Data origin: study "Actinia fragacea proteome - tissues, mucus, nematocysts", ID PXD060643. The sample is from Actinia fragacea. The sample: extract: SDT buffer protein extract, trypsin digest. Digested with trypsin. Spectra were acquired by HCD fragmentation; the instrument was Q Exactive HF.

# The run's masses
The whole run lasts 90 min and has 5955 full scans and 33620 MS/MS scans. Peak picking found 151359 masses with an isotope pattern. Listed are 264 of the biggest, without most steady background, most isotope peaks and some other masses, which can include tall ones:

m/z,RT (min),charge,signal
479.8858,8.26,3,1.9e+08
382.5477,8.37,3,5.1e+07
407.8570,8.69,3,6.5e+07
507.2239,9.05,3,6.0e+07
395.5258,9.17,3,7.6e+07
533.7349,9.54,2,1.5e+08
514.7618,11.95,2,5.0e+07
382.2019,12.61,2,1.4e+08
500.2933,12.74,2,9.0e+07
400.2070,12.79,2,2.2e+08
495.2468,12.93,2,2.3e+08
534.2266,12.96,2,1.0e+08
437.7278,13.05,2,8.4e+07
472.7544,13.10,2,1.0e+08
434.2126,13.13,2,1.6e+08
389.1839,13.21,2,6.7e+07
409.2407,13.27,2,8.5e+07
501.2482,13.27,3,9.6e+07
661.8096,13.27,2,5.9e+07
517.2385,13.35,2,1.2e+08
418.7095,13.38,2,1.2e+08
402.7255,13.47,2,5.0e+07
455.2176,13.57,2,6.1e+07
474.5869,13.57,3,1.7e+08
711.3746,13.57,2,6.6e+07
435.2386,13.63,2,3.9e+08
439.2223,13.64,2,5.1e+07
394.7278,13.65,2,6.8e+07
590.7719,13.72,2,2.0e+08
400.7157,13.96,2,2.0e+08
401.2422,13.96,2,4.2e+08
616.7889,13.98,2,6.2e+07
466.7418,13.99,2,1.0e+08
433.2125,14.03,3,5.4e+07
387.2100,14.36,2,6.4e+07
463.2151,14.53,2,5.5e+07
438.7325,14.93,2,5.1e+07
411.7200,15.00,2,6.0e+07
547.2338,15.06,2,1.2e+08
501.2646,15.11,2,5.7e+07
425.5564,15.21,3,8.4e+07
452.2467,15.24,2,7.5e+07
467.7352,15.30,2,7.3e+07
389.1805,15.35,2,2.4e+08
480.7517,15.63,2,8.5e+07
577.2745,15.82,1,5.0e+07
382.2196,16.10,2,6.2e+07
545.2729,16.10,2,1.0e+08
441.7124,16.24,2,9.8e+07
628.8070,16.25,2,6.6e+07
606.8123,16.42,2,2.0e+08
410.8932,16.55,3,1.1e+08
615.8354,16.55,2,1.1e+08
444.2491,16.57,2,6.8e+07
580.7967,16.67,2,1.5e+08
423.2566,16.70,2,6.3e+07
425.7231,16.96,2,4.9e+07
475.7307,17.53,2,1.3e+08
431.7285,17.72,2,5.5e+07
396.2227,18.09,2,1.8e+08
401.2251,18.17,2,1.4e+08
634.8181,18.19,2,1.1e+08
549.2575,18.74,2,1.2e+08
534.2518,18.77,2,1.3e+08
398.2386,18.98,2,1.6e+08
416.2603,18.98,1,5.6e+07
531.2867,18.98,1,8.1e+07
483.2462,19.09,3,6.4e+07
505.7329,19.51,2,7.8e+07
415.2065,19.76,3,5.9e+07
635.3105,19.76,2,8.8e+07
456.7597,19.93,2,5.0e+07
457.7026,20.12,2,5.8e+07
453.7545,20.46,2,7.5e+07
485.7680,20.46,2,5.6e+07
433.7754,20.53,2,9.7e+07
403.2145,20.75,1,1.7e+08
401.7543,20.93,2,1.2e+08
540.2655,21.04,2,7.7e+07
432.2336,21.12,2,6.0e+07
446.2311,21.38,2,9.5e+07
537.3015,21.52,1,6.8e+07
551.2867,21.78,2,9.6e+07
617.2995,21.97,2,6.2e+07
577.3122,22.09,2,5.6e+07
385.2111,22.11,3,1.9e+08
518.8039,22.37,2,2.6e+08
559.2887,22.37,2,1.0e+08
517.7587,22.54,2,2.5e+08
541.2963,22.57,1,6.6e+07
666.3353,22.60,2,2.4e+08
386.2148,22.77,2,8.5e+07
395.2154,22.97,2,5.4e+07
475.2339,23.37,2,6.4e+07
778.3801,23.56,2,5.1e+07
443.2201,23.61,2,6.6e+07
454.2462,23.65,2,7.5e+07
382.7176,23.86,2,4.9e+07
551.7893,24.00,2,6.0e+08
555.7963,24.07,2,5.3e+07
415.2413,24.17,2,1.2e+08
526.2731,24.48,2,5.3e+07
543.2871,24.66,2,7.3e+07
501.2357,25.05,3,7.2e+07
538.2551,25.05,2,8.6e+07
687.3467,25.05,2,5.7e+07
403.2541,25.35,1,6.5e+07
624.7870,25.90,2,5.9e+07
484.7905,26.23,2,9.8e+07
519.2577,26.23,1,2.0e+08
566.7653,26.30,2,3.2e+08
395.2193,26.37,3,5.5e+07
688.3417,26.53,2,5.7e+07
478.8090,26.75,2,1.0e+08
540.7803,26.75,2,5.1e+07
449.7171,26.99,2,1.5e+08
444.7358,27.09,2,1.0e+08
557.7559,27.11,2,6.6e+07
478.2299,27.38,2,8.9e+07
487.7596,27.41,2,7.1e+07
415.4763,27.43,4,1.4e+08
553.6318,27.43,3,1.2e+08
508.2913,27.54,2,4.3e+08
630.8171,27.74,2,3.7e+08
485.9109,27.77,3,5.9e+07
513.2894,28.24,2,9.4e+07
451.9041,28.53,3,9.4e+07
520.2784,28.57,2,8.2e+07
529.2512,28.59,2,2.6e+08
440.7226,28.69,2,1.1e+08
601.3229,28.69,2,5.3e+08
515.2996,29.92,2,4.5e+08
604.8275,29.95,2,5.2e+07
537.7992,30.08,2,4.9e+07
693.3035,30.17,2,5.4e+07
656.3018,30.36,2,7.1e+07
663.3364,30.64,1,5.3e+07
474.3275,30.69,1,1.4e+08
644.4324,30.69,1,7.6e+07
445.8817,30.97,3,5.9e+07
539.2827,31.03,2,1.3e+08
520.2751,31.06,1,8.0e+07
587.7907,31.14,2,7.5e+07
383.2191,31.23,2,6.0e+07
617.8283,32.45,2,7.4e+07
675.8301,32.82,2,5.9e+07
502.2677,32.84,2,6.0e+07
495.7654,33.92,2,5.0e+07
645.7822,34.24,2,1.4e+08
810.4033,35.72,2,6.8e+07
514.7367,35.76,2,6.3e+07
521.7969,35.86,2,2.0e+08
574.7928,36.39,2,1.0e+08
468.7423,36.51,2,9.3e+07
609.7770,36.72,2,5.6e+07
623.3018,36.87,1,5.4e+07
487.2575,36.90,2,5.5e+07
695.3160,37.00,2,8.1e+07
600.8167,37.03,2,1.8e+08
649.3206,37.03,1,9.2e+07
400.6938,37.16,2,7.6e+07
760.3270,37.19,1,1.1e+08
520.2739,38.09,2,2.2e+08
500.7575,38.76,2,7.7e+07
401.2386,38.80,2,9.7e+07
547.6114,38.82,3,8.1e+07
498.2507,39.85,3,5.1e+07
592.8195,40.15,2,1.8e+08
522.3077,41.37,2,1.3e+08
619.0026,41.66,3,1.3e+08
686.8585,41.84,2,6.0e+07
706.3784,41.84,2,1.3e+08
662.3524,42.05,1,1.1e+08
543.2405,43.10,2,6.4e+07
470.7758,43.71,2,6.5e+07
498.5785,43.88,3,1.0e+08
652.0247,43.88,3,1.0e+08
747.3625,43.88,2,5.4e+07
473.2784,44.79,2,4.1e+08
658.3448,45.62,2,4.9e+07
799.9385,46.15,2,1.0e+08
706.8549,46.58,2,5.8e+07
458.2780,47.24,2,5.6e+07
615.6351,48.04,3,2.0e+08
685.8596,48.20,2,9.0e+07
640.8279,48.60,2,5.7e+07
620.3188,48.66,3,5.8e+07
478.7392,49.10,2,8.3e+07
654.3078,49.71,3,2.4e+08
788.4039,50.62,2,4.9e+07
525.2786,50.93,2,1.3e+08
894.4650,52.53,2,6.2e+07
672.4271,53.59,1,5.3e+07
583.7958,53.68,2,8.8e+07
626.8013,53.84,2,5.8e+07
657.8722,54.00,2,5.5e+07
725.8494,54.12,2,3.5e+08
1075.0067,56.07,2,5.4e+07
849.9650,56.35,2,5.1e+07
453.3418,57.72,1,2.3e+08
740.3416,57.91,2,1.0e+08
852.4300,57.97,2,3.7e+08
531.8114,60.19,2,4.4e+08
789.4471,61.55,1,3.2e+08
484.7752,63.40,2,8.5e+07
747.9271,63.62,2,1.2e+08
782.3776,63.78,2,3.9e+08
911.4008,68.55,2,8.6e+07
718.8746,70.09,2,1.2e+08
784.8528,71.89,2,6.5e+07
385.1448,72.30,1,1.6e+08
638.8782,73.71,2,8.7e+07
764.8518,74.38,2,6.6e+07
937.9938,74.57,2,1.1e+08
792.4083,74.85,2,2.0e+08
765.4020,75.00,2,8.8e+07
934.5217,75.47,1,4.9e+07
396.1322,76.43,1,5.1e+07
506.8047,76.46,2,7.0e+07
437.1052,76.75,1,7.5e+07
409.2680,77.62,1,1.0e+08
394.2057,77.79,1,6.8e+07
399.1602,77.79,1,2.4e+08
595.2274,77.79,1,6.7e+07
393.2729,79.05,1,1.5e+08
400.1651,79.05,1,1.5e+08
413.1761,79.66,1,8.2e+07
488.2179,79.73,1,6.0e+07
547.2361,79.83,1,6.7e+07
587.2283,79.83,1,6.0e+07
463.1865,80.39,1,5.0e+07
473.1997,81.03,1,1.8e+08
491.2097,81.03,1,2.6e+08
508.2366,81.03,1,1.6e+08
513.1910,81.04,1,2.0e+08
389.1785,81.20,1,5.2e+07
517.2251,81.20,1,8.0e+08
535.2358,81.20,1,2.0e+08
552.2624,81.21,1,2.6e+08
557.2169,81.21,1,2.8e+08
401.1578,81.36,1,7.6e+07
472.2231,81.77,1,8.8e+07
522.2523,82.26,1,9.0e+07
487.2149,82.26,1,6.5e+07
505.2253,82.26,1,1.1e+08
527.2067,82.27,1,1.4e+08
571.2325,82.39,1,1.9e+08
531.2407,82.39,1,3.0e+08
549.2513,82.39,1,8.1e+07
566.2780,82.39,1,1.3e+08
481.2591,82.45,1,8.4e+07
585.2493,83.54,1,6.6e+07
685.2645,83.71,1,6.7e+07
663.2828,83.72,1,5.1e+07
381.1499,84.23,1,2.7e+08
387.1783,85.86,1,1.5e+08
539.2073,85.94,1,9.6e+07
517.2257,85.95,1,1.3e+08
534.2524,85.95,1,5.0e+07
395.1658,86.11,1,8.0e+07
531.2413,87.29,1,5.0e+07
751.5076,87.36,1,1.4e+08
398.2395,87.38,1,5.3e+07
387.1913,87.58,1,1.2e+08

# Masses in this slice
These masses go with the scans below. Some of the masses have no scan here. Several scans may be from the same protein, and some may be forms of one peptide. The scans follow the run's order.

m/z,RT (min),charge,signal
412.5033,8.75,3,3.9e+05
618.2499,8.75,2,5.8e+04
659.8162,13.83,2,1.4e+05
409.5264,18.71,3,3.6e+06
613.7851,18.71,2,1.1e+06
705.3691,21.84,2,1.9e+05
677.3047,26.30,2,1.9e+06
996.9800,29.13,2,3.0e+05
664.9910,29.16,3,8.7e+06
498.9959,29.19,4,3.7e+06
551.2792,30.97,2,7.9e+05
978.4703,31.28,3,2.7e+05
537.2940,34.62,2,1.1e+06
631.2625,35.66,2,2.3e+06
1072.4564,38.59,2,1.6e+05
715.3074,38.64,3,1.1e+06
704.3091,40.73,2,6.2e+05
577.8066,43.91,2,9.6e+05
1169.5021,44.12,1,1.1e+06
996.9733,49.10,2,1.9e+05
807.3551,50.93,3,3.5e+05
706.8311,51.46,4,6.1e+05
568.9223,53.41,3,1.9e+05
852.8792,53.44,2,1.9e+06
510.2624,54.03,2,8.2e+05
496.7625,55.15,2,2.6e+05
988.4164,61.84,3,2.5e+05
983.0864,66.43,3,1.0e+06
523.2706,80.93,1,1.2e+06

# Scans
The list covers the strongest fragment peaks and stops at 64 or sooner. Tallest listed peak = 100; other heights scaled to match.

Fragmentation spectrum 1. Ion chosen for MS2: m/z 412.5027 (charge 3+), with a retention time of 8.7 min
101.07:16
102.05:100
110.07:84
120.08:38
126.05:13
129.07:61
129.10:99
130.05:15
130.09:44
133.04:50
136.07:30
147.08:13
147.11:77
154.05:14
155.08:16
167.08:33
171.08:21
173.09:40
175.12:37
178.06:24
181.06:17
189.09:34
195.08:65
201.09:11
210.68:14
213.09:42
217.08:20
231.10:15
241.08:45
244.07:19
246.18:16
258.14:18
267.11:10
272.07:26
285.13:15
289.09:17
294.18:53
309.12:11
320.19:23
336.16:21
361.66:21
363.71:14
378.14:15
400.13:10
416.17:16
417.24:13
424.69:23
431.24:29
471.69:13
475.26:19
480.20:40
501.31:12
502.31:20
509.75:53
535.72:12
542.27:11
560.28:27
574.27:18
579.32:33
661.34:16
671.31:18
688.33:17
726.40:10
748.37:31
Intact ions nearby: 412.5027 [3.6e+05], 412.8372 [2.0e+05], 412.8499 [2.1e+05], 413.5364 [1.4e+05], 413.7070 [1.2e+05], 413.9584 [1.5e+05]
Possible sequences:
  EEEC(+57.02)QEHFK	secure
Source protein: Structural maintenance of chromosomes protein (LOC116301962, A0A6P8IKN2, Actinia tenebrosa)
Peak annotations:
y1 147.11
y2 294.18
y3 431.24
y4 560.28
y5 688.33
y6^2 424.69
y1-H2O 129.10
y1-NH3 130.09
y4-H2O 542.27
y5-NH3 671.31
y5-NH3^2 336.16
y6-NH3^2 416.17
y7-H2O^2 480.20
b2-H2O 241.08
a1 102.05
a2 231.10
immonium Q 101.07
immonium H 110.07
immonium F 120.08
immonium C(cam) 133.04

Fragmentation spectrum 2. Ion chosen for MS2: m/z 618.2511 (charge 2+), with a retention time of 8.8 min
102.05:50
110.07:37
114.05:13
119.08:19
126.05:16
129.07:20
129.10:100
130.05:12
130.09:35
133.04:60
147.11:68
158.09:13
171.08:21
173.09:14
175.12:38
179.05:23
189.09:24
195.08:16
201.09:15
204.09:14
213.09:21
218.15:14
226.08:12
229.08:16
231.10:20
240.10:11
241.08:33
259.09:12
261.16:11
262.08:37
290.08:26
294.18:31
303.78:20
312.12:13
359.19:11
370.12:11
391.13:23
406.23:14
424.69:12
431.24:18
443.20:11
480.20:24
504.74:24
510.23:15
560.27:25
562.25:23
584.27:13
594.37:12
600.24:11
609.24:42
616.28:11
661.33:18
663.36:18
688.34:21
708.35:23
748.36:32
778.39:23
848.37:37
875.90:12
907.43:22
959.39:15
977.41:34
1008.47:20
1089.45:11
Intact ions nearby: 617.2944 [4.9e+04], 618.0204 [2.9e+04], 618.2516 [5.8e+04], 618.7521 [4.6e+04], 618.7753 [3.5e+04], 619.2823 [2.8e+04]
Same neutral mass as scan 1, at another charge and at about the same time. The peaks in common include scan 1's y1, y2, y3, y4, y5 and y6^2.
Possible sequences:
  EEEC(+57.02)QEHFK	secure
Source protein: Structural maintenance of chromosomes protein (LOC116301962, A0A6P8IKN2, Actinia tenebrosa)
Peak annotations:
y1 147.11
y2 294.18
y3 431.24
y4 560.27
y5 688.34
y6 848.37
y6^2 424.69
y7 977.41
b2 259.09
y1-H2O 129.10
y1-NH3 130.09
y7-H2O 959.39
y7-H2O^2 480.20
b2-H2O 241.08
b3-H2O 370.12
a1 102.05
a2 231.10
precursor-H2O^2 609.24
immonium H 110.07
immonium C(cam) 133.04

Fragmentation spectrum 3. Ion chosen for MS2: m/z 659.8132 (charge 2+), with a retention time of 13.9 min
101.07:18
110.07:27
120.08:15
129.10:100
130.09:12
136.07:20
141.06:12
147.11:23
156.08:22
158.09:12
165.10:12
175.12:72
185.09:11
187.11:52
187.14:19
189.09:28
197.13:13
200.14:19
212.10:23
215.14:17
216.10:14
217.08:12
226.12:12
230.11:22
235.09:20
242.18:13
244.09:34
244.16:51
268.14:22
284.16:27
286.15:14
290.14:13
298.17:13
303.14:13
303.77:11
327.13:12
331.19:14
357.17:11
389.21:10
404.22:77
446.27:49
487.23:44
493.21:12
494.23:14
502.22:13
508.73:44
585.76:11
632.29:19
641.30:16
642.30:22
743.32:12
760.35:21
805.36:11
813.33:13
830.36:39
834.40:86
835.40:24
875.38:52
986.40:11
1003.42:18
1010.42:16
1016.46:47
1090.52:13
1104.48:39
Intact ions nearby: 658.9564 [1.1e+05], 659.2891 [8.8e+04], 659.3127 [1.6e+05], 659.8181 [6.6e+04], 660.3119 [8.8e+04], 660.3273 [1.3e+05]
Possible sequences:
  LTTQDQNEVDR	secure
Source protein: Structural maintenance of chromosomes protein (LOC116301962, A0A6P8IKN2, Actinia tenebrosa)
Peak annotations:
y1 175.12
y2 290.14
y3 389.21
y5 632.29
y6 760.35
y7 875.38
y8 1003.42
y8^2 502.22
y9 1104.48
b2 215.14
y1-NH3 158.09
y6-NH3 743.32
y8-NH3 986.40
y8-H2O^2 493.21
b2-H2O 197.13
b3-H2O 298.17
a2 187.14
immonium Q 101.07

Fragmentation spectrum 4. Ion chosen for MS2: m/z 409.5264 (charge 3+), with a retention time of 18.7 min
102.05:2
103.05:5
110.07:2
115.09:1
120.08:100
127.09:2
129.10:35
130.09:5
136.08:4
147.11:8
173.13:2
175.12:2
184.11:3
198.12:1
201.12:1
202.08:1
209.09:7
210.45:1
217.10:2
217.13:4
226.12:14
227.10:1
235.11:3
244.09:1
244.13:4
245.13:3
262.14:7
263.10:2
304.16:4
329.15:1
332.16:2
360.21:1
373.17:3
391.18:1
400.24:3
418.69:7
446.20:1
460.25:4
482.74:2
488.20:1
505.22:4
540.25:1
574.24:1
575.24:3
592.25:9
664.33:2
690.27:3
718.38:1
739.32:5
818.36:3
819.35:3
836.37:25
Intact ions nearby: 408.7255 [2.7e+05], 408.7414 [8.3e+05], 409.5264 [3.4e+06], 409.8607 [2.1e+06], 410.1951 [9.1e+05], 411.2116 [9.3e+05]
Possible sequences:
  FDKPFSNEDK	secure
Source protein: Calreticulin (LOC116307343, A0A6P8J0L6, Actinia tenebrosa)
Peak annotations:
y1 147.11
y2 262.14
y3 391.18
y4 505.22
y5 592.25
y6 739.32
y7 836.37
y7^2 418.69
y8^2 482.74
y9^2 540.25
b2 263.10
y1-H2O 129.10
y1-NH3 130.09
y2-H2O 244.13
y3-H2O 373.17
y4-NH3 488.20
y5-H2O 574.24
y7-H2O 818.36
a2 235.11
internal SN 202.08
internal PF-CO 217.13
internal NE 244.09
internal PF 245.13
internal PFS 332.16
internal PFSN 446.20
internal KPFS 460.25
internal PFSNE 575.24
internal PFSNED 690.27
immonium E 102.05
immonium F 120.08

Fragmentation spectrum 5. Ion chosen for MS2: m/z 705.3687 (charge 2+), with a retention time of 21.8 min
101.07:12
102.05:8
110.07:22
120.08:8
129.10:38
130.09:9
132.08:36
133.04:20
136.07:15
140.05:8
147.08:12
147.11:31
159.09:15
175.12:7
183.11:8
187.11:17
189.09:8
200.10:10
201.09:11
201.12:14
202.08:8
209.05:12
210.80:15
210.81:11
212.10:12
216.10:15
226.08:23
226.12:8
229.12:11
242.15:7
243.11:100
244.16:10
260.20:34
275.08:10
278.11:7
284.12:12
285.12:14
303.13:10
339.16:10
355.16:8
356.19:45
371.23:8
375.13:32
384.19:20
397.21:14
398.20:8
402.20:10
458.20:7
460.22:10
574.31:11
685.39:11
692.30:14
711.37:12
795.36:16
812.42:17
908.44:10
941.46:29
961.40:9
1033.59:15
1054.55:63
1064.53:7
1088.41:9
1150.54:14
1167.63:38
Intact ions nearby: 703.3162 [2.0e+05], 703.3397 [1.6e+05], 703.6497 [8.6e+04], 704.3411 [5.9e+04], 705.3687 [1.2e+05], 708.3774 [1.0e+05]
Possible sequences:
  NQILETHQADLK	secure
Source protein: Structural maintenance of chromosomes protein (LOC116301962, A0A6P8IKN2, Actinia tenebrosa)
Peak annotations:
y1 147.11
y2 260.20
y5 574.31
y6 711.37
y7 812.42
y8 941.46
y9 1054.55
y10 1167.63
b2 243.11
b3 356.19
b10 1150.54
y1-H2O 129.10
y1-NH3 130.09
y7-NH3^2 398.20
b2-NH3 226.08
b3-NH3 339.16
internal QA 200.10
internal DL-CO 201.12
internal DL 229.12
internal QI 242.15
immonium Q 101.07
immonium E 102.05
immonium H 110.07

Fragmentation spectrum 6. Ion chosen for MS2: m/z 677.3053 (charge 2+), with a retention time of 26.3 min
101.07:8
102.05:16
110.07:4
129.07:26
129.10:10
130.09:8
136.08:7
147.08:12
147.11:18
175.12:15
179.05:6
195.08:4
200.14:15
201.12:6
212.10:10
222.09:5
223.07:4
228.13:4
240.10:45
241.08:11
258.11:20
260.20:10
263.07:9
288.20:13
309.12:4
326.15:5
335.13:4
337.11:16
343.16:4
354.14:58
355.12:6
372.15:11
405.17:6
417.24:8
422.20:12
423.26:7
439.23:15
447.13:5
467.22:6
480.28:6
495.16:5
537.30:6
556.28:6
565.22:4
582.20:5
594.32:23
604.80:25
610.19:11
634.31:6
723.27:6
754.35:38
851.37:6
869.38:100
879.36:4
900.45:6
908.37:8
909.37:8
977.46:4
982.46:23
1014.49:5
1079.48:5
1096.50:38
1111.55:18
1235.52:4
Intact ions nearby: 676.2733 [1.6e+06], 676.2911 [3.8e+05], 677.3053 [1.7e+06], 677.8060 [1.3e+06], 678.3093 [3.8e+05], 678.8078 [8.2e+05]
Possible sequences:
  EQNIDC(+57.02)GGGYIK	secure
Source protein: Calreticulin (LOC116307343, A0A6P8J0L6, Actinia tenebrosa)
Peak annotations:
y1 147.11
y2 260.20
y3 423.26
y4 480.28
y5 537.30
y6 594.32
y7 754.35
y8 869.38
y9 982.46
y10 1096.50
b2 258.11
b3 372.15
y1-H2O 129.10
y1-NH3 130.09
y8-H2O 851.37
y10-NH3 1079.48
b2-H2O 240.10
b2-NH3 241.08
b3-H2O 354.14
b3-NH3 355.12
b4-H2O 467.22
a1 102.05
internal NI-CO 200.14
internal NI 228.13
internal GGGY 335.13
internal NID 343.16
immonium Q 101.07
immonium Y 136.08

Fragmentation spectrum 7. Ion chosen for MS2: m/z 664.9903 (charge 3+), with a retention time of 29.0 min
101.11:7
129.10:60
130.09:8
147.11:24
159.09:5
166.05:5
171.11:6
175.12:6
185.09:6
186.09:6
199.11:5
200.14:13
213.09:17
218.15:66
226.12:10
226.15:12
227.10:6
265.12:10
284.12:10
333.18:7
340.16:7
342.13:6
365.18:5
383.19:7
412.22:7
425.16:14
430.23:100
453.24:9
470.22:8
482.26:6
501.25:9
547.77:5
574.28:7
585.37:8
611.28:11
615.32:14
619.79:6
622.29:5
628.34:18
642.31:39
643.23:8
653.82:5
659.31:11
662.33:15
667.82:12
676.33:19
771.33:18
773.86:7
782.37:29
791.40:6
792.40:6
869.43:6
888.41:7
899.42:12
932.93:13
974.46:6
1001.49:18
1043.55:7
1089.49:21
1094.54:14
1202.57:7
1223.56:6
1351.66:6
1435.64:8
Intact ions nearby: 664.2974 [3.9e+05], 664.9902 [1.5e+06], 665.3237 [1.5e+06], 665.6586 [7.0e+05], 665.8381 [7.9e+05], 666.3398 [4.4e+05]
Possible sequences:
  KPEDWDKPQNIPDPDAK	secure
Source protein: Calreticulin (LOC116307343, A0A6P8J0L6, Actinia tenebrosa)
Peak annotations:
y1 147.11
y2 218.15
y3 333.18
y4 430.23
y6 642.31
y8 869.43
y10 1094.54
y10^2 547.77
y16^2 932.93
y16^3 622.29
b2 226.15
b4 470.22
b6 771.33
b7 899.42
b10^2 619.79
b11 1351.66
b11^2 676.33
b13^2 782.37
b15^2 888.41
y1-H2O 129.10
y1-NH3 130.09
y2-H2O 200.14
y4-H2O 412.22
b4-NH3^2 227.10
b10-NH3^2 611.28
b11-NH3^2 667.82
b13-NH3^2 773.86
a1 101.11
precursor-NH3^3 659.31
internal PD-CO 185.09
internal PD 213.09
internal PQ 226.12
internal PDA 284.12
internal PQN 340.16
internal PED 342.13
internal PDPD 425.16
internal PQNI 453.24
internal PEDWD 643.23
immonium W 159.09

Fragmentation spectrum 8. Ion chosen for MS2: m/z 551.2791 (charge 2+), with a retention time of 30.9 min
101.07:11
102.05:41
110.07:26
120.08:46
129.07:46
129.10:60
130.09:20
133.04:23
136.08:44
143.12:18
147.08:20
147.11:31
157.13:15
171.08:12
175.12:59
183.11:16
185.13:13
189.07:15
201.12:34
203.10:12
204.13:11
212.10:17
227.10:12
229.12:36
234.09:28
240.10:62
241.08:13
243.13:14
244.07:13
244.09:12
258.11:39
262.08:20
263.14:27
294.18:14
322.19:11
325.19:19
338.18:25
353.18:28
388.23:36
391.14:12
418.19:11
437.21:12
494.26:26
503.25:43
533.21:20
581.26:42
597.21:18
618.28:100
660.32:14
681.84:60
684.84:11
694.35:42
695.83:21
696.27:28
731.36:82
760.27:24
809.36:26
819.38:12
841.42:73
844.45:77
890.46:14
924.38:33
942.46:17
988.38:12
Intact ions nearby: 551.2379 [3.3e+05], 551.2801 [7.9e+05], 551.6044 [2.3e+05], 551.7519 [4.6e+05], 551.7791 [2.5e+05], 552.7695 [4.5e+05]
Possible sequences:
  EQLLDDVNR	secure
Source protein: Clusterin-associated protein 1 homolog (LOC116308883, A0A6P8J581, Actinia tenebrosa)
Peak annotations:
y1 175.12
y3 388.23
y4 503.25
y5 618.28
y6 731.36
y7 844.45
b2 258.11
b2-H2O 240.10
b2-NH3 241.08
b3-H2O 353.18
a1 102.05
immonium Q 101.07

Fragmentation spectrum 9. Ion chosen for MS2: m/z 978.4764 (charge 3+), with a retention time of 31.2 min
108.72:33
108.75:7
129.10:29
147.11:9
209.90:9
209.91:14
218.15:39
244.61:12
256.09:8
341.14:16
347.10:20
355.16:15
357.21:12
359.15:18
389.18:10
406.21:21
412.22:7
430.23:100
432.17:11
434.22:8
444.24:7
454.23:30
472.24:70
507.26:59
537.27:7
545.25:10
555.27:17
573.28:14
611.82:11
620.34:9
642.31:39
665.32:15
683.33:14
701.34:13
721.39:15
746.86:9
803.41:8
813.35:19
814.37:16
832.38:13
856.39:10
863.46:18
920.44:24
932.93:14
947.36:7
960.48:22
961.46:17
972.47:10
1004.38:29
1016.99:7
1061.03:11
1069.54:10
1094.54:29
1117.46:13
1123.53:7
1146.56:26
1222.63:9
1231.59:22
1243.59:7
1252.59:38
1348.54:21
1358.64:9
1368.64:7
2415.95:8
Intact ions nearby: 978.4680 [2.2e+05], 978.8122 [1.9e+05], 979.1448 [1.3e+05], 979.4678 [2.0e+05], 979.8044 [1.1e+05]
Against scan 7, the neutral mass is about 940.46 Da heavier. Recurring here: that scan's y1, y2, y4, y6, y10 and y16^2. Moved by the same mass, divided by the ion's charge: scan 7's b11^2 to 1146.56 (b19^2 here), b13^2 to 1252.59 (b21^2 here), b15^2 to 1358.64 (b23^2 here).
Possible sequences:
  KIDDPEDKKPEDWDKPQNIPDPDAK	probable
Source protein: Calreticulin (LOC116307343, A0A6P8J0L6, Actinia tenebrosa)
Peak annotations:
y1 147.11
y2 218.15
y4 430.23
y5 545.25
y6 642.31
y10 1094.54
y11 1222.63
y11^2 611.82
y16^2 932.93
y18^2 1061.03
y21^2 1231.59
b3 357.21
b4 472.24
b7 813.35
b9 1069.54
b14^2 856.39
b15^2 920.44
b19^2 1146.56
b21^2 1252.59
b23^2 1358.64
y1-H2O 129.10
y4-H2O 412.22
b4-H2O 454.23
b21-H2O^2 1243.59
a4 444.24
precursor-H2O^3 972.47
internal PQNIPD 665.32

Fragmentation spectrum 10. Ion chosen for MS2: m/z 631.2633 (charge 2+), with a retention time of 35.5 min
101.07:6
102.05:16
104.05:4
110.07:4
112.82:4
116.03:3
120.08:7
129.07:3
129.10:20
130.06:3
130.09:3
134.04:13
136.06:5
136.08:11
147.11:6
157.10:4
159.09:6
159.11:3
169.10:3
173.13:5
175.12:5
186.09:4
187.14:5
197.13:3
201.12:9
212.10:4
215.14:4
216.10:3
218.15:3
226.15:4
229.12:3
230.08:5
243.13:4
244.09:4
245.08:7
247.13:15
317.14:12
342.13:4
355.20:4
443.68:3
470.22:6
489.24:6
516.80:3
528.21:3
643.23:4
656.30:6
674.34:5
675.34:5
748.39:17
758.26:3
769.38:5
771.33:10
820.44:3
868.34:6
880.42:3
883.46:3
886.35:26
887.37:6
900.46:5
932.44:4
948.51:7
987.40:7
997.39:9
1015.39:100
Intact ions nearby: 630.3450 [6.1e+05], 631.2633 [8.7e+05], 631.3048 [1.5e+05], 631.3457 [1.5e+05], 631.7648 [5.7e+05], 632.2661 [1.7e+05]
Possible sequences:
  KPEDWDDEID	secure
Source protein: Calreticulin (LOC116307343, A0A6P8J0L6, Actinia tenebrosa)
Peak annotations:
y1 134.04
y2 247.13
b2 226.15
b3 355.20
b4 470.22
b5 656.30
b6 771.33
b7 886.35
b7^2 443.68
b8 1015.39
y1-H2O 116.03
y2-H2O 229.12
b7-H2O 868.34
b8-H2O 997.39
a8 987.40
internal EI-CO 215.14
internal EI 243.13
internal ED 245.08
internal PED 342.13
internal PEDW 528.21
internal PEDWD 643.23
internal PEDWDD 758.26
immonium E 102.05
immonium W 159.09

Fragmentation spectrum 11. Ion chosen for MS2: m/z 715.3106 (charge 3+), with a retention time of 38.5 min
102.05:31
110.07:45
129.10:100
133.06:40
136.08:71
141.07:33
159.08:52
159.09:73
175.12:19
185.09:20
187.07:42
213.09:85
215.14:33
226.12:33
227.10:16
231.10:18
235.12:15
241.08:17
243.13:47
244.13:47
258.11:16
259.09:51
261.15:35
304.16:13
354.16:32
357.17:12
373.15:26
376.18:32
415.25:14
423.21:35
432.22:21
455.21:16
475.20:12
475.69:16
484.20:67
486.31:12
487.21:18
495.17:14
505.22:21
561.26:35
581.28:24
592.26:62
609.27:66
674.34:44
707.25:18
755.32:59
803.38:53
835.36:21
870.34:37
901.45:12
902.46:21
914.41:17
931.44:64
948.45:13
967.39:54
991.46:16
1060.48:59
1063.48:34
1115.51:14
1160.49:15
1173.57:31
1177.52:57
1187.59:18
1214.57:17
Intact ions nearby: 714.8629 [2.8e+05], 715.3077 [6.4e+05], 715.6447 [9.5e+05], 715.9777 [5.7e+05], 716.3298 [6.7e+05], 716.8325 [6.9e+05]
Possible sequences:
  GEWVHPEIDNPDYSEDKN	secure
Source protein: Calreticulin (LOC116307343, A0A6P8J0L6, Actinia tenebrosa)
Peak annotations:
y1 133.06
y2 261.15
y3 376.18
y4 505.22
y5 592.26
y6 755.32
y7 870.34
y8 967.39
y8^2 484.20
b2 187.07
b3 373.15
b5 609.27
b7 835.36
b8 948.45
b9 1063.48
b10 1177.52
y2-NH3 244.13
y4-H2O 487.21
y8-H2O^2 475.20
y8-NH3^2 475.69
b10-NH3 1160.49
a2 159.08
a5 581.28
internal PD-CO 185.09
internal PD 213.09
internal EI-CO 215.14
internal PE 227.10
internal HP 235.12
internal EI 243.13
internal WVH 423.21
internal PEID 455.21
internal DYSE 495.17
internal PDYSED 707.25
immonium E 102.05
immonium H 110.07
immonium Y 136.08
immonium W 159.09

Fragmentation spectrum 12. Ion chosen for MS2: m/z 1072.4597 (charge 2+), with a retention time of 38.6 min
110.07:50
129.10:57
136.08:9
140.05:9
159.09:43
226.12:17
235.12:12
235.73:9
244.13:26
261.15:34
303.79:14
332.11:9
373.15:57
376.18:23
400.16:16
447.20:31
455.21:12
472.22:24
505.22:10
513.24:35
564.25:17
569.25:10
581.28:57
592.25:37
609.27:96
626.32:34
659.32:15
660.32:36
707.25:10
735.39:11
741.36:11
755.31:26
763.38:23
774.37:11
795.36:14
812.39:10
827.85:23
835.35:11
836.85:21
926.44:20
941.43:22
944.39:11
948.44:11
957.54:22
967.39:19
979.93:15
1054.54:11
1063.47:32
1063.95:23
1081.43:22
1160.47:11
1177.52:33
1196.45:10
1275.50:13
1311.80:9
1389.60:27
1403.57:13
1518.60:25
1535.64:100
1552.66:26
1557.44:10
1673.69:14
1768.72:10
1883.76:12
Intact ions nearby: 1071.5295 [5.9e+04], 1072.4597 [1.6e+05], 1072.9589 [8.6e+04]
The same neutral mass as scan 11, at another charge and at about the same time. The peaks in common include scan 11's b9, b10, y2, y3, y4, y5, y6 and y8.
Possible sequences:
  GEWVHPEIDNPDYSEDKN	secure
Source protein: Calreticulin (LOC116307343, A0A6P8J0L6, Actinia tenebrosa)
Peak annotations:
y2 261.15
y3 376.18
y4 505.22
y5 592.25
y6 755.31
y8 967.39
y9 1081.43
y10 1196.45
y13 1535.64
y14^2 836.85
b3 373.15
b4 472.22
b5 609.27
b8 948.44
b9 1063.47
b10 1177.52
b12 1389.60
b13 1552.66
b15 1768.72
b16 1883.76
y2-NH3 244.13
y13-NH3 1518.60
y14-H2O^2 827.85
a5 581.28
precursor-NH3^2 1063.95
internal HP 235.12
internal SED 332.11
internal PEID 455.21
internal PEIDN 569.25
internal PDYSED 707.25
immonium H 110.07
immonium Y 136.08
immonium W 159.09

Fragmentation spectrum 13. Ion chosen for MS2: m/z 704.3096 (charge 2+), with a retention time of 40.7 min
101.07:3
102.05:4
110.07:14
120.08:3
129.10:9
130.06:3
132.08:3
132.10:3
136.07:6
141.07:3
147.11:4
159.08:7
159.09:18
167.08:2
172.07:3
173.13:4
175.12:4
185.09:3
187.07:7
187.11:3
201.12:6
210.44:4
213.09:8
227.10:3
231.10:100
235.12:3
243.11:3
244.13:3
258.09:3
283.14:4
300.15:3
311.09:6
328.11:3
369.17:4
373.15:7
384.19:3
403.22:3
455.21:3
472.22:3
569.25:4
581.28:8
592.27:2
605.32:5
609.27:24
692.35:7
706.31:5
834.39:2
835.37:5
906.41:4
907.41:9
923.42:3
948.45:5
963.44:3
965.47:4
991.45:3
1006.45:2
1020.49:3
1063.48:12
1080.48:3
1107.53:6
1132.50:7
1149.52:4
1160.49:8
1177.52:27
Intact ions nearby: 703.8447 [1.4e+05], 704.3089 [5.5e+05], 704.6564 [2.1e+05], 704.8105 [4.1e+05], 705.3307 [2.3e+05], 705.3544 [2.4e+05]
Compared with scan 12, the neutral mass is about 736.30 Da lighter. The peaks in common include that scan's b3, b4, b5, b8, b9 and b10.
Possible sequences:
  GEWVHPEIDNPD	secure
Source protein: Calreticulin (LOC116307343, A0A6P8J0L6, Actinia tenebrosa)
Peak annotations:
y2 231.10
b2 187.07
b3 373.15
b4 472.22
b5 609.27
b7 835.37
b8 948.45
b9 1063.48
b10 1177.52
y2-H2O 213.09
y3-NH3 328.11
b10-NH3 1160.49
a2 159.08
a5 581.28
a10 1149.52
internal PE 227.10
internal HP 235.12
internal PEID 455.21
internal PEIDN 569.25
immonium E 102.05
immonium H 110.07
immonium W 159.09

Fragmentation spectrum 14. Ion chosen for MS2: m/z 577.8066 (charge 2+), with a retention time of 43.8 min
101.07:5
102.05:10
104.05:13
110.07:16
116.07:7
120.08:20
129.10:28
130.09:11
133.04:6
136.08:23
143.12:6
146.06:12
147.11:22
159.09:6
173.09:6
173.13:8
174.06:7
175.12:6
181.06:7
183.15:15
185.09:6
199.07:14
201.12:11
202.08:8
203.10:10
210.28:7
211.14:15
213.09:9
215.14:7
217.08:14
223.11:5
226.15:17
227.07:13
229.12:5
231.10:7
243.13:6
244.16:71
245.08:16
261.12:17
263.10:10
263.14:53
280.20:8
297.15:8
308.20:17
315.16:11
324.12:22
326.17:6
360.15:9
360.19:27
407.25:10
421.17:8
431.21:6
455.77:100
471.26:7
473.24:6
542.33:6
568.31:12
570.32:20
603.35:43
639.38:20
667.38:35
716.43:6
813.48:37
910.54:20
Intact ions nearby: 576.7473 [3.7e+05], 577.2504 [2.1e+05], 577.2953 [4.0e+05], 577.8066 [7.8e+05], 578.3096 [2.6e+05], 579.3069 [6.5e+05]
Possible sequences:
  EDPPLPYVPK	secure
Source protein: Probable protein disulfide-isomerase A4 isoform X1 (LOC116305047, A0A6P8IXX3, Actinia tenebrosa)
Peak annotations:
y1 147.11
y2 244.16
y5 603.35
y6 716.43
y7 813.48
y7^2 407.25
y8 910.54
y8^2 455.77
b2 245.08
y1-H2O 129.10
y1-NH3 130.09
y2-H2O 226.15
b2-H2O 227.07
b3-H2O 324.12
b4-H2O 421.17
a1 102.05
a2 217.08
internal PL-CO 183.15
internal DP-CO 185.09
internal PL 211.14
internal DP 213.09
internal PY 261.12
internal YV 263.14
internal PPL 308.20
internal PYV 360.19
internal PLPY 471.26
internal PPLPY 568.31
internal PLPYV 570.32
internal PPLPYV 667.38
immonium Y 136.08

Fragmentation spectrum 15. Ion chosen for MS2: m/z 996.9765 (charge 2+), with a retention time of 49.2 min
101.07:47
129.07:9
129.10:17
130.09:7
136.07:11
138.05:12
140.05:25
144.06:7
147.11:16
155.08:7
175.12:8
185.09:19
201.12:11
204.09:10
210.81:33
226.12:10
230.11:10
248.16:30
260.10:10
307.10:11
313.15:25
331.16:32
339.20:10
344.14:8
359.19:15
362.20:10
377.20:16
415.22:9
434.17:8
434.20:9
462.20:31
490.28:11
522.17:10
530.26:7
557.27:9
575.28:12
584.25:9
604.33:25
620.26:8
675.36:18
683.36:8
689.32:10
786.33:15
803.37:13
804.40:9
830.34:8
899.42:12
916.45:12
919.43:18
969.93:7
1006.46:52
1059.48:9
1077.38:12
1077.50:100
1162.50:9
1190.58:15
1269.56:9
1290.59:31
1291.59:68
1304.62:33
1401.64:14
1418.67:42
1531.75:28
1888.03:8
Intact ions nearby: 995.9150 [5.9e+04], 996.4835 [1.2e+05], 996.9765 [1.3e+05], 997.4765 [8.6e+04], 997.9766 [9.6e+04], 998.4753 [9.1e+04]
Possible sequences:
  TTQMLNNIASDEANLETK	secure
Source protein: Clusterin-associated protein 1 homolog (LOC116308883, A0A6P8J581, Actinia tenebrosa)
Peak annotations:
y1 147.11
y2 248.16
y3 377.20
y4 490.28
y5 604.33
y6 675.36
y7 804.40
y8 919.43
y9 1006.46
y10 1077.50
y11 1190.58
y12 1304.62
y13 1418.67
y14 1531.75
b3 331.16
b4 462.20
b5 575.28
b6 689.32
b7 803.37
b8 916.45
y1-H2O 129.10
y1-NH3 130.09
y3-H2O 359.19
y10-H2O 1059.48
y13-NH3 1401.64
b2-H2O 185.09
b3-H2O 313.15
b5-H2O 557.27
b7-NH3 786.33
b8-NH3 899.42
a4 434.20
internal TQ 230.11
internal QM 260.10
immonium Q 101.07

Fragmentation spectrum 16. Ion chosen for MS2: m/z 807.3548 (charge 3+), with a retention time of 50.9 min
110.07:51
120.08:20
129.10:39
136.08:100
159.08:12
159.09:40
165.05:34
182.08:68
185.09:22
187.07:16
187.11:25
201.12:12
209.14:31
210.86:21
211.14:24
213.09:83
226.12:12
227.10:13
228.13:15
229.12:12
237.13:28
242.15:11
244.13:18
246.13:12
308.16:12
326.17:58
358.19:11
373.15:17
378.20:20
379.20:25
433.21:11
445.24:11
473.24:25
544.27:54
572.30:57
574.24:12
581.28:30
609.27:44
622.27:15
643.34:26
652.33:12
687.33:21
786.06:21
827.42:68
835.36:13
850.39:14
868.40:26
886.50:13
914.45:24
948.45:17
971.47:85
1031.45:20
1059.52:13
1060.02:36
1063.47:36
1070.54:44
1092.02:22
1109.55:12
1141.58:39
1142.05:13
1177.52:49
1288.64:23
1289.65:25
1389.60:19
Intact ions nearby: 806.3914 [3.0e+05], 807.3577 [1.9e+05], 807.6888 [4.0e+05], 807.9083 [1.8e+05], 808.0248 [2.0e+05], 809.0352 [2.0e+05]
Against scan 11, the neutral mass is about 276.13 Da heavier. The peaks in common include scan 11's b2, b3, b5, b8 and b10. Shifted by that mass, divided by the ion's charge: scan 11's y3 to 652.33 (y5 here), y5 to 868.40 (y7 here), y6 to 1031.45 (y8 here), y8^2 to 622.27 (y10^2 here).
Possible sequences:
  GEWVHPEIDNPDYSEDKNLY	secure
Source protein: Calreticulin (LOC116307343, A0A6P8J0L6, Actinia tenebrosa)
Peak annotations:
y1 182.08
y5 652.33
y7 868.40
y8 1031.45
y10^2 622.27
b2 187.07
b3 373.15
b5 609.27
b8 948.45
b10 1177.52
b12 1389.60
y7-H2O 850.39
a2 159.08
a5 581.28
immonium H 110.07
immonium Y 136.08
immonium W 159.09

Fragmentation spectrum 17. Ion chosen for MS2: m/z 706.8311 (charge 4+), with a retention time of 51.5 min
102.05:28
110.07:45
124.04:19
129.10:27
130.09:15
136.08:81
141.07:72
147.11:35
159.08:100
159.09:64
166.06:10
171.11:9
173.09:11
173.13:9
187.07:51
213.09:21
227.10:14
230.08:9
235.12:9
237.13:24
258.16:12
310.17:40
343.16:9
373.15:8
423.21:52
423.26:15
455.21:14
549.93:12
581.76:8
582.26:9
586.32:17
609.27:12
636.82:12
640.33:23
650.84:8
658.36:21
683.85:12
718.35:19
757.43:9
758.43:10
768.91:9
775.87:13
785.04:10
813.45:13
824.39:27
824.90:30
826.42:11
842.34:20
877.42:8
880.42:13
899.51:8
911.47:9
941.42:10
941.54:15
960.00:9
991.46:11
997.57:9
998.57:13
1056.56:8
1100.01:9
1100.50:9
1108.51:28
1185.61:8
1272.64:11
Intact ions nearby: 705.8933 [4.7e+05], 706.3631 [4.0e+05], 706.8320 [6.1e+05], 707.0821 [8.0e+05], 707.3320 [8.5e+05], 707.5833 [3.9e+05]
Compared with scan 16, the neutral mass is about 404.25 Da heavier. Shared peaks include scan 16's b2, b3 and b5. Shifted by that mass, divided by the ion's charge: scan 16's y1 to 586.32 (y4 here), y5 to 1056.56 (y8 here), y7 to 1272.64 (y10 here), y10^2 to 824.39 (y13^2 here).
Possible sequences:
  GEWVHPEIDNPDYSEDKNLYLYK	secure
Source protein: Calreticulin (LOC116307343, A0A6P8J0L6, Actinia tenebrosa)
Peak annotations:
y1 147.11
y2 310.17
y3 423.26
y4 586.32
y6 813.45
y7 941.54
y8 1056.56
y9 1185.61
y10 1272.64
y10^2 636.82
y11^2 718.35
y12^2 775.87
y13^2 824.39
y13^3 549.93
y18^2 1108.51
y19^3 785.04
b2 187.07
b3 373.15
b5 609.27
y1-H2O 129.10
y1-NH3 130.09
a2 159.08
internal PD 213.09
internal PE 227.10
internal DN 230.08
internal HP 235.12
internal VH 237.13
internal IDN 343.16
internal WVH 423.21
internal PEID 455.21
immonium E 102.05
immonium H 110.07
immonium Y 136.08
immonium W 159.09
y13^2 13C 824.90

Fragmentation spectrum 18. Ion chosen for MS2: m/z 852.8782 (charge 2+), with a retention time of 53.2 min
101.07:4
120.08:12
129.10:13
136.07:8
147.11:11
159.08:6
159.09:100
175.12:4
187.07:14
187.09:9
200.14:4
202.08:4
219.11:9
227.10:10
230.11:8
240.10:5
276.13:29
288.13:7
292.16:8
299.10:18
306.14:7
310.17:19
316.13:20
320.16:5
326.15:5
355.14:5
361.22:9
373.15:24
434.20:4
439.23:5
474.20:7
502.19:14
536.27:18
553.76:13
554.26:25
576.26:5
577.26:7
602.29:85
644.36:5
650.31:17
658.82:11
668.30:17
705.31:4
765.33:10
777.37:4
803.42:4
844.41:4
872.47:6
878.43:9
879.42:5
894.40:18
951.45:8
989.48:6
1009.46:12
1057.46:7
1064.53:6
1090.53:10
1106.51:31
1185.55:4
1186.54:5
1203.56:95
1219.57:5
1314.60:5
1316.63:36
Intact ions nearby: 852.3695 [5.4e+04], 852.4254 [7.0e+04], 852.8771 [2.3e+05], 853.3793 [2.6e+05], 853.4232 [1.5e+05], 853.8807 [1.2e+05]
Possible sequences:
  GEWEPPMIDNPEYK	secure
Source protein: Calreticulin (LOC116307343, A0A6P8J0L6, Actinia tenebrosa)
Peak annotations:
y1 147.11
y2 310.17
y4 536.27
y5 650.31
y6 765.33
y7 878.43
y8 1009.46
y9 1106.51
y9^2 553.76
y10 1203.56
y10^2 602.29
b2 187.07
b3 373.15
b4 502.19
y1-H2O 129.10
y2-H2O 292.16
y10-H2O 1185.55
y10-NH3 1186.54
y11-H2O 1314.60
b3-H2O 355.14
a2 159.08
a4 474.20
internal EP 227.10
internal EW-CO 288.13
internal EW 316.13
internal PPM 326.15
internal PPMI 439.23
internal PPMID 554.26
internal PPMIDN 668.30
immonium Y 136.07
immonium W 159.09

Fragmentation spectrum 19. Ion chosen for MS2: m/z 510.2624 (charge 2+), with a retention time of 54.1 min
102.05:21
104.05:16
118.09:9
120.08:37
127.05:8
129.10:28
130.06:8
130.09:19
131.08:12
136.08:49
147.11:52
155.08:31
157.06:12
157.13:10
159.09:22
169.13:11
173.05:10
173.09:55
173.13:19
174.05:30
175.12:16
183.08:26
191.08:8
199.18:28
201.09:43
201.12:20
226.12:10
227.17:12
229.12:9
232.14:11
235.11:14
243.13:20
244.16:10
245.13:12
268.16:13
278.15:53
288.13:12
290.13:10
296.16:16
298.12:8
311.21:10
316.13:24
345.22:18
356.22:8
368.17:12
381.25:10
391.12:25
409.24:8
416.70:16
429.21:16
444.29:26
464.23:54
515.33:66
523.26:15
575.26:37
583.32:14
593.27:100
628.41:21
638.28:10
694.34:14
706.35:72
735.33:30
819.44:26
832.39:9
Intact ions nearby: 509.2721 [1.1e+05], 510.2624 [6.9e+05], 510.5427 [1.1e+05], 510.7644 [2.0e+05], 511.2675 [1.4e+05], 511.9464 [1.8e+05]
Possible sequences:
  EALIEWMK	secure
Source protein: Probable protein disulfide-isomerase A4 isoform X1 (LOC116305047, A0A6P8IXX3, Actinia tenebrosa)
Peak annotations:
y1 147.11
y2 278.15
y3 464.23
y4 593.27
y5 706.35
y6 819.44
b2 201.09
y1-H2O 129.10
y1-NH3 130.09
y4-H2O 575.26
y4-H2O^2 288.13
b2-H2O 183.08
b3-H2O 296.16
b4-H2O 409.24
a1 102.05
a2 173.09
internal LI-CO 199.18
internal LI 227.17
internal IE 243.13
internal EW-H2O 298.12
internal EW 316.13
internal LIE 356.22
internal IEW 429.21
immonium M 104.05
immonium W 159.09

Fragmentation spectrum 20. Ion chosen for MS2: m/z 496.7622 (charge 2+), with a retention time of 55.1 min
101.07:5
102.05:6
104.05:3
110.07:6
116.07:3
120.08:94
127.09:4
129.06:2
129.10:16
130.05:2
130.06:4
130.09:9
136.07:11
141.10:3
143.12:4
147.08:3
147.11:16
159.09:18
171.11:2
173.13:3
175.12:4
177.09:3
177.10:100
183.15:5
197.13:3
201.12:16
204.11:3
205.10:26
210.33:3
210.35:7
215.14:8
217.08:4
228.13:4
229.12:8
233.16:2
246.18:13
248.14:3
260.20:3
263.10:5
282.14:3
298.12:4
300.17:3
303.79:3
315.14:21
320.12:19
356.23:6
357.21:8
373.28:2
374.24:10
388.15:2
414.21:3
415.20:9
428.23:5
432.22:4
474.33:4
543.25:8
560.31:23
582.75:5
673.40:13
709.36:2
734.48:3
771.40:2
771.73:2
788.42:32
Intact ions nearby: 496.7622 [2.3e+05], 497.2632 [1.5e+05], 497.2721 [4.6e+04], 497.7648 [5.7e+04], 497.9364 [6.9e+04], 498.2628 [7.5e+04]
Possible sequences:
  GFDLWQVK	secure
Source protein: Calreticulin (LOC116307343, A0A6P8J0L6, Actinia tenebrosa)
Peak annotations:
y1 147.11
y2 246.18
y3 374.24
y4 560.31
y5 673.40
y6 788.42
b2 205.10
b3 320.12
y1-H2O 129.10
y1-NH3 130.09
y3-H2O 356.23
y3-NH3 357.21
y6-NH3 771.40
b4-H2O 415.20
a2 177.10
internal DL-CO 201.12
internal QV 228.13
internal DL 229.12
internal FD 263.10
internal LW 300.17
internal WQ 315.14
internal WQV 414.21
internal LWQ 428.23
internal DLWQ 543.25
immonium Q 101.07
immonium F 120.08
immonium W 159.09

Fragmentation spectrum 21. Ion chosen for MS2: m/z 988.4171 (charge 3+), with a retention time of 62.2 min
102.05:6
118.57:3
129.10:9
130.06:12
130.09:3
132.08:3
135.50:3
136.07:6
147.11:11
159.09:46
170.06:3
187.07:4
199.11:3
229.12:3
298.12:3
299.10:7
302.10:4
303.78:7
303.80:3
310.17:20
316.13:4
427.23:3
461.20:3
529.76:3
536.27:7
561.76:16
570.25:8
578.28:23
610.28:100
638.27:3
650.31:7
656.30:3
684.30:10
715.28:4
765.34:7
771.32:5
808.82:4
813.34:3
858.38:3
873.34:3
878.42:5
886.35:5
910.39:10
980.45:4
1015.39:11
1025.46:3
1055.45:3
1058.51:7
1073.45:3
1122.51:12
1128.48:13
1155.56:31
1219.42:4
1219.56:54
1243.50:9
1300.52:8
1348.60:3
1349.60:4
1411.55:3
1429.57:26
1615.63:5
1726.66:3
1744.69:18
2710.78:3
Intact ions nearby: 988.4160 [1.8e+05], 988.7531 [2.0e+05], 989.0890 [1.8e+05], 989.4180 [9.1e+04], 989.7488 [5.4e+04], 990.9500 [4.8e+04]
Compared with scan 18, this peptide measures about 1258.49 Da heavier. Recurring here: scan 18's y1, y2, y4, y5, y6 and y7.
Possible sequences:
  KPEDWDDEIDGEWEPPM(+15.99)IDNPEYK	secure
Source protein: Calreticulin (LOC116307343, A0A6P8J0L6, Actinia tenebrosa)
Peak annotations:
y1 147.11
y2 310.17
y4 536.27
y5 650.31
y6 765.34
y7 878.42
y8 1025.46
y9 1122.51
y9^2 561.76
y10 1219.56
y10^2 610.28
y11 1348.60
b5 656.30
b6 771.32
b7 886.35
b8 1015.39
b9 1128.48
b10 1243.50
b11 1300.52
b12 1429.57
b12^2 715.28
b13 1615.63
b14 1744.69
y1-H2O 129.10
y1-NH3 130.09
y9-CH4SO 1058.51
y9-CH4SO^2 529.76
y10-CH4SO 1155.56
y10-CH4SO^2 578.28
b12-H2O 1411.55
b14-H2O 1726.66
internal GE 187.07
internal ID 229.12
internal EW-H2O 298.12
internal DGE 302.10
internal EW 316.13
internal PPM(+15.99)ID 570.25
internal PPM(+15.99)IDN 684.30
immonium E 102.05
immonium Y 136.07
immonium W 159.09
y11 13C 1349.60

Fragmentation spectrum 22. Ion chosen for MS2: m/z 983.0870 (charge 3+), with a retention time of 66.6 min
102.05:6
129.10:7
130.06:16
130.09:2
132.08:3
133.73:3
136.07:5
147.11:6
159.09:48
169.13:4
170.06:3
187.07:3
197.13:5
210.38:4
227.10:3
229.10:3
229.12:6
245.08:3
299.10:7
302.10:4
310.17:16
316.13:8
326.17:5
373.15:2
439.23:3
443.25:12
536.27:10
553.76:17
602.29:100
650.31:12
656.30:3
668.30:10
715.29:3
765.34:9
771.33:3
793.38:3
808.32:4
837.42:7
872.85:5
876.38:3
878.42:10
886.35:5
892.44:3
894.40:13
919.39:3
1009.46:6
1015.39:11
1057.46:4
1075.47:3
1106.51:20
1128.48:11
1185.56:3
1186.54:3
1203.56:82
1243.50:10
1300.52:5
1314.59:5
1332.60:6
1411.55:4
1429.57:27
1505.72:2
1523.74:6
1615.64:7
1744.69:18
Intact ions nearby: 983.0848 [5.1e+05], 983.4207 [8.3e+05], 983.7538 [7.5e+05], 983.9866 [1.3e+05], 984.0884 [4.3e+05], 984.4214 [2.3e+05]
Compared with scan 21, this peptide measures about 15.99 Da lighter. Shared peaks include scan 21's b13, b14, y1, y2, y4, y5, y6 and y7. Moved by the same mass, divided by the ion's charge: that scan's y8 to 1009.46, y9 to 1106.51, y9^2 to 553.76, y10 to 1203.56, y10^2 to 602.29.
Possible sequences:
  KPEDWDDEIDGEWEPPMIDNPEYK	secure
Source protein: Calreticulin (LOC116307343, A0A6P8J0L6, Actinia tenebrosa)
Peak annotations:
y1 147.11
y2 310.17
y4 536.27
y5 650.31
y6 765.34
y7 878.42
y8 1009.46
y9 1106.51
y9^2 553.76
y10 1203.56
y10^2 602.29
y11 1332.60
b5 656.30
b6 771.33
b7 886.35
b8 1015.39
b9 1128.48
b10 1243.50
b11 1300.52
b12 1429.57
b12^2 715.29
b13 1615.64
b13^2 808.32
b14 1744.69
b14^2 872.85
y1-H2O 129.10
y1-NH3 130.09
y10-H2O 1185.56
y10-NH3 1186.54
y11-H2O 1314.59
b4-NH3^2 227.10
b12-H2O 1411.55
internal GE 187.07
internal PM 229.10
internal ID 229.12
internal ED 245.08
internal DGE 302.10
internal EW 316.13
internal GEW 373.15
internal PPMI 439.23
internal PPMIDN 668.30
immonium E 102.05
immonium Y 136.07
immonium W 159.09

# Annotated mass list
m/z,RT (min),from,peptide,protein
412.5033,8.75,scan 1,EEEC(+57.02)QEHFK,Structural maintenance of chromosomes protein (A0A6P8IKN2)
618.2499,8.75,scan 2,EEEC(+57.02)QEHFK,Structural maintenance of chromosomes protein (A0A6P8IKN2)
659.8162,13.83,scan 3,LTTQDQNEVDR,Structural maintenance of chromosomes protein (A0A6P8IKN2)
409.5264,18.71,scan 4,FDKPFSNEDK,Calreticulin (A0A6P8J0L6)
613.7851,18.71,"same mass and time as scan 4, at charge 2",FDKPFSNEDK,Calreticulin (A0A6P8J0L6)
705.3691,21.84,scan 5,NQILETHQADLK,Structural maintenance of chromosomes protein (A0A6P8IKN2)
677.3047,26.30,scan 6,EQNIDC(+57.02)GGGYIK,Calreticulin (A0A6P8J0L6)
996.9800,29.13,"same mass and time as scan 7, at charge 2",KPEDWDKPQNIPDPDAK,Calreticulin (A0A6P8J0L6)
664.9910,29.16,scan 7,KPEDWDKPQNIPDPDAK,Calreticulin (A0A6P8J0L6)
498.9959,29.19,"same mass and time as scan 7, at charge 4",KPEDWDKPQNIPDPDAK,Calreticulin (A0A6P8J0L6)
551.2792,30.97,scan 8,EQLLDDVNR,Clusterin-associated protein 1 homolog (A0A6P8J581)
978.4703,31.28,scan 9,KIDDPEDKKPEDWDKPQNIPDPDAK,Calreticulin (A0A6P8J0L6)
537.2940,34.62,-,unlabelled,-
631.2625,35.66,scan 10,KPEDWDDEID,Calreticulin (A0A6P8J0L6)
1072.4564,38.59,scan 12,GEWVHPEIDNPDYSEDKN,Calreticulin (A0A6P8J0L6)
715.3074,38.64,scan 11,GEWVHPEIDNPDYSEDKN,Calreticulin (A0A6P8J0L6)
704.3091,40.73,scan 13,GEWVHPEIDNPD,Calreticulin (A0A6P8J0L6)
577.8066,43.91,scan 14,EDPPLPYVPK,Probable protein disulfide-isomerase A4 isoform X1 (A0A6P8IXX3)
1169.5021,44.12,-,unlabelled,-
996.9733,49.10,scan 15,TTQMLNNIASDEANLETK,Clusterin-associated protein 1 homolog (A0A6P8J581)
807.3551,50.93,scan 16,GEWVHPEIDNPDYSEDKNLY,Calreticulin (A0A6P8J0L6)
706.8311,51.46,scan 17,GEWVHPEIDNPDYSEDKNLYLYK,Calreticulin (A0A6P8J0L6)
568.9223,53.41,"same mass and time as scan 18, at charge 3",GEWEPPMIDNPEYK,Calreticulin (A0A6P8J0L6)
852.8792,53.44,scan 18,GEWEPPMIDNPEYK,Calreticulin (A0A6P8J0L6)
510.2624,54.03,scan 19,EALIEWMK,Probable protein disulfide-isomerase A4 isoform X1 (A0A6P8IXX3)
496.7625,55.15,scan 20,GFDLWQVK,Calreticulin (A0A6P8J0L6)
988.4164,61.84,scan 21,KPEDWDDEIDGEWEPPM(+15.99)IDNPEYK,Calreticulin (A0A6P8J0L6)
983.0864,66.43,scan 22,KPEDWDDEIDGEWEPPMIDNPEYK,Calreticulin (A0A6P8J0L6)
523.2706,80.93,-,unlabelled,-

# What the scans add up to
- Scans 1, 2, 3 and 5: 3 peptides of Structural maintenance of chromosomes protein (LOC116301962, A0A6P8IKN2, Actinia tenebrosa). These scans cover residues 293-301, 781-791 and 848-859 of its 1204 residues.
- Scans 4, 6, 7, 9, 10, 11, 12, 13, 16, 17, 18, 20, 21 and 22: 12 peptides of Calreticulin (LOC116307343, A0A6P8J0L6, Actinia tenebrosa). These scans cover residues 79-88, 99-110, 223-271, 286-308 and 314-321 of its 439 residues.
- Scans 8 and 15: 2 peptides of Clusterin-associated protein 1 homolog (LOC116308883, A0A6P8J581, Actinia tenebrosa). These scans cover residues 198-215 and 269-277 of its 401 residues.
- Scans 14 and 19: 2 peptides of Probable protein disulfide-isomerase A4 isoform X1 (LOC116305047, A0A6P8IXX3, Actinia tenebrosa). These scans cover residues 246-253 and 995-1004 of its 1111 residues.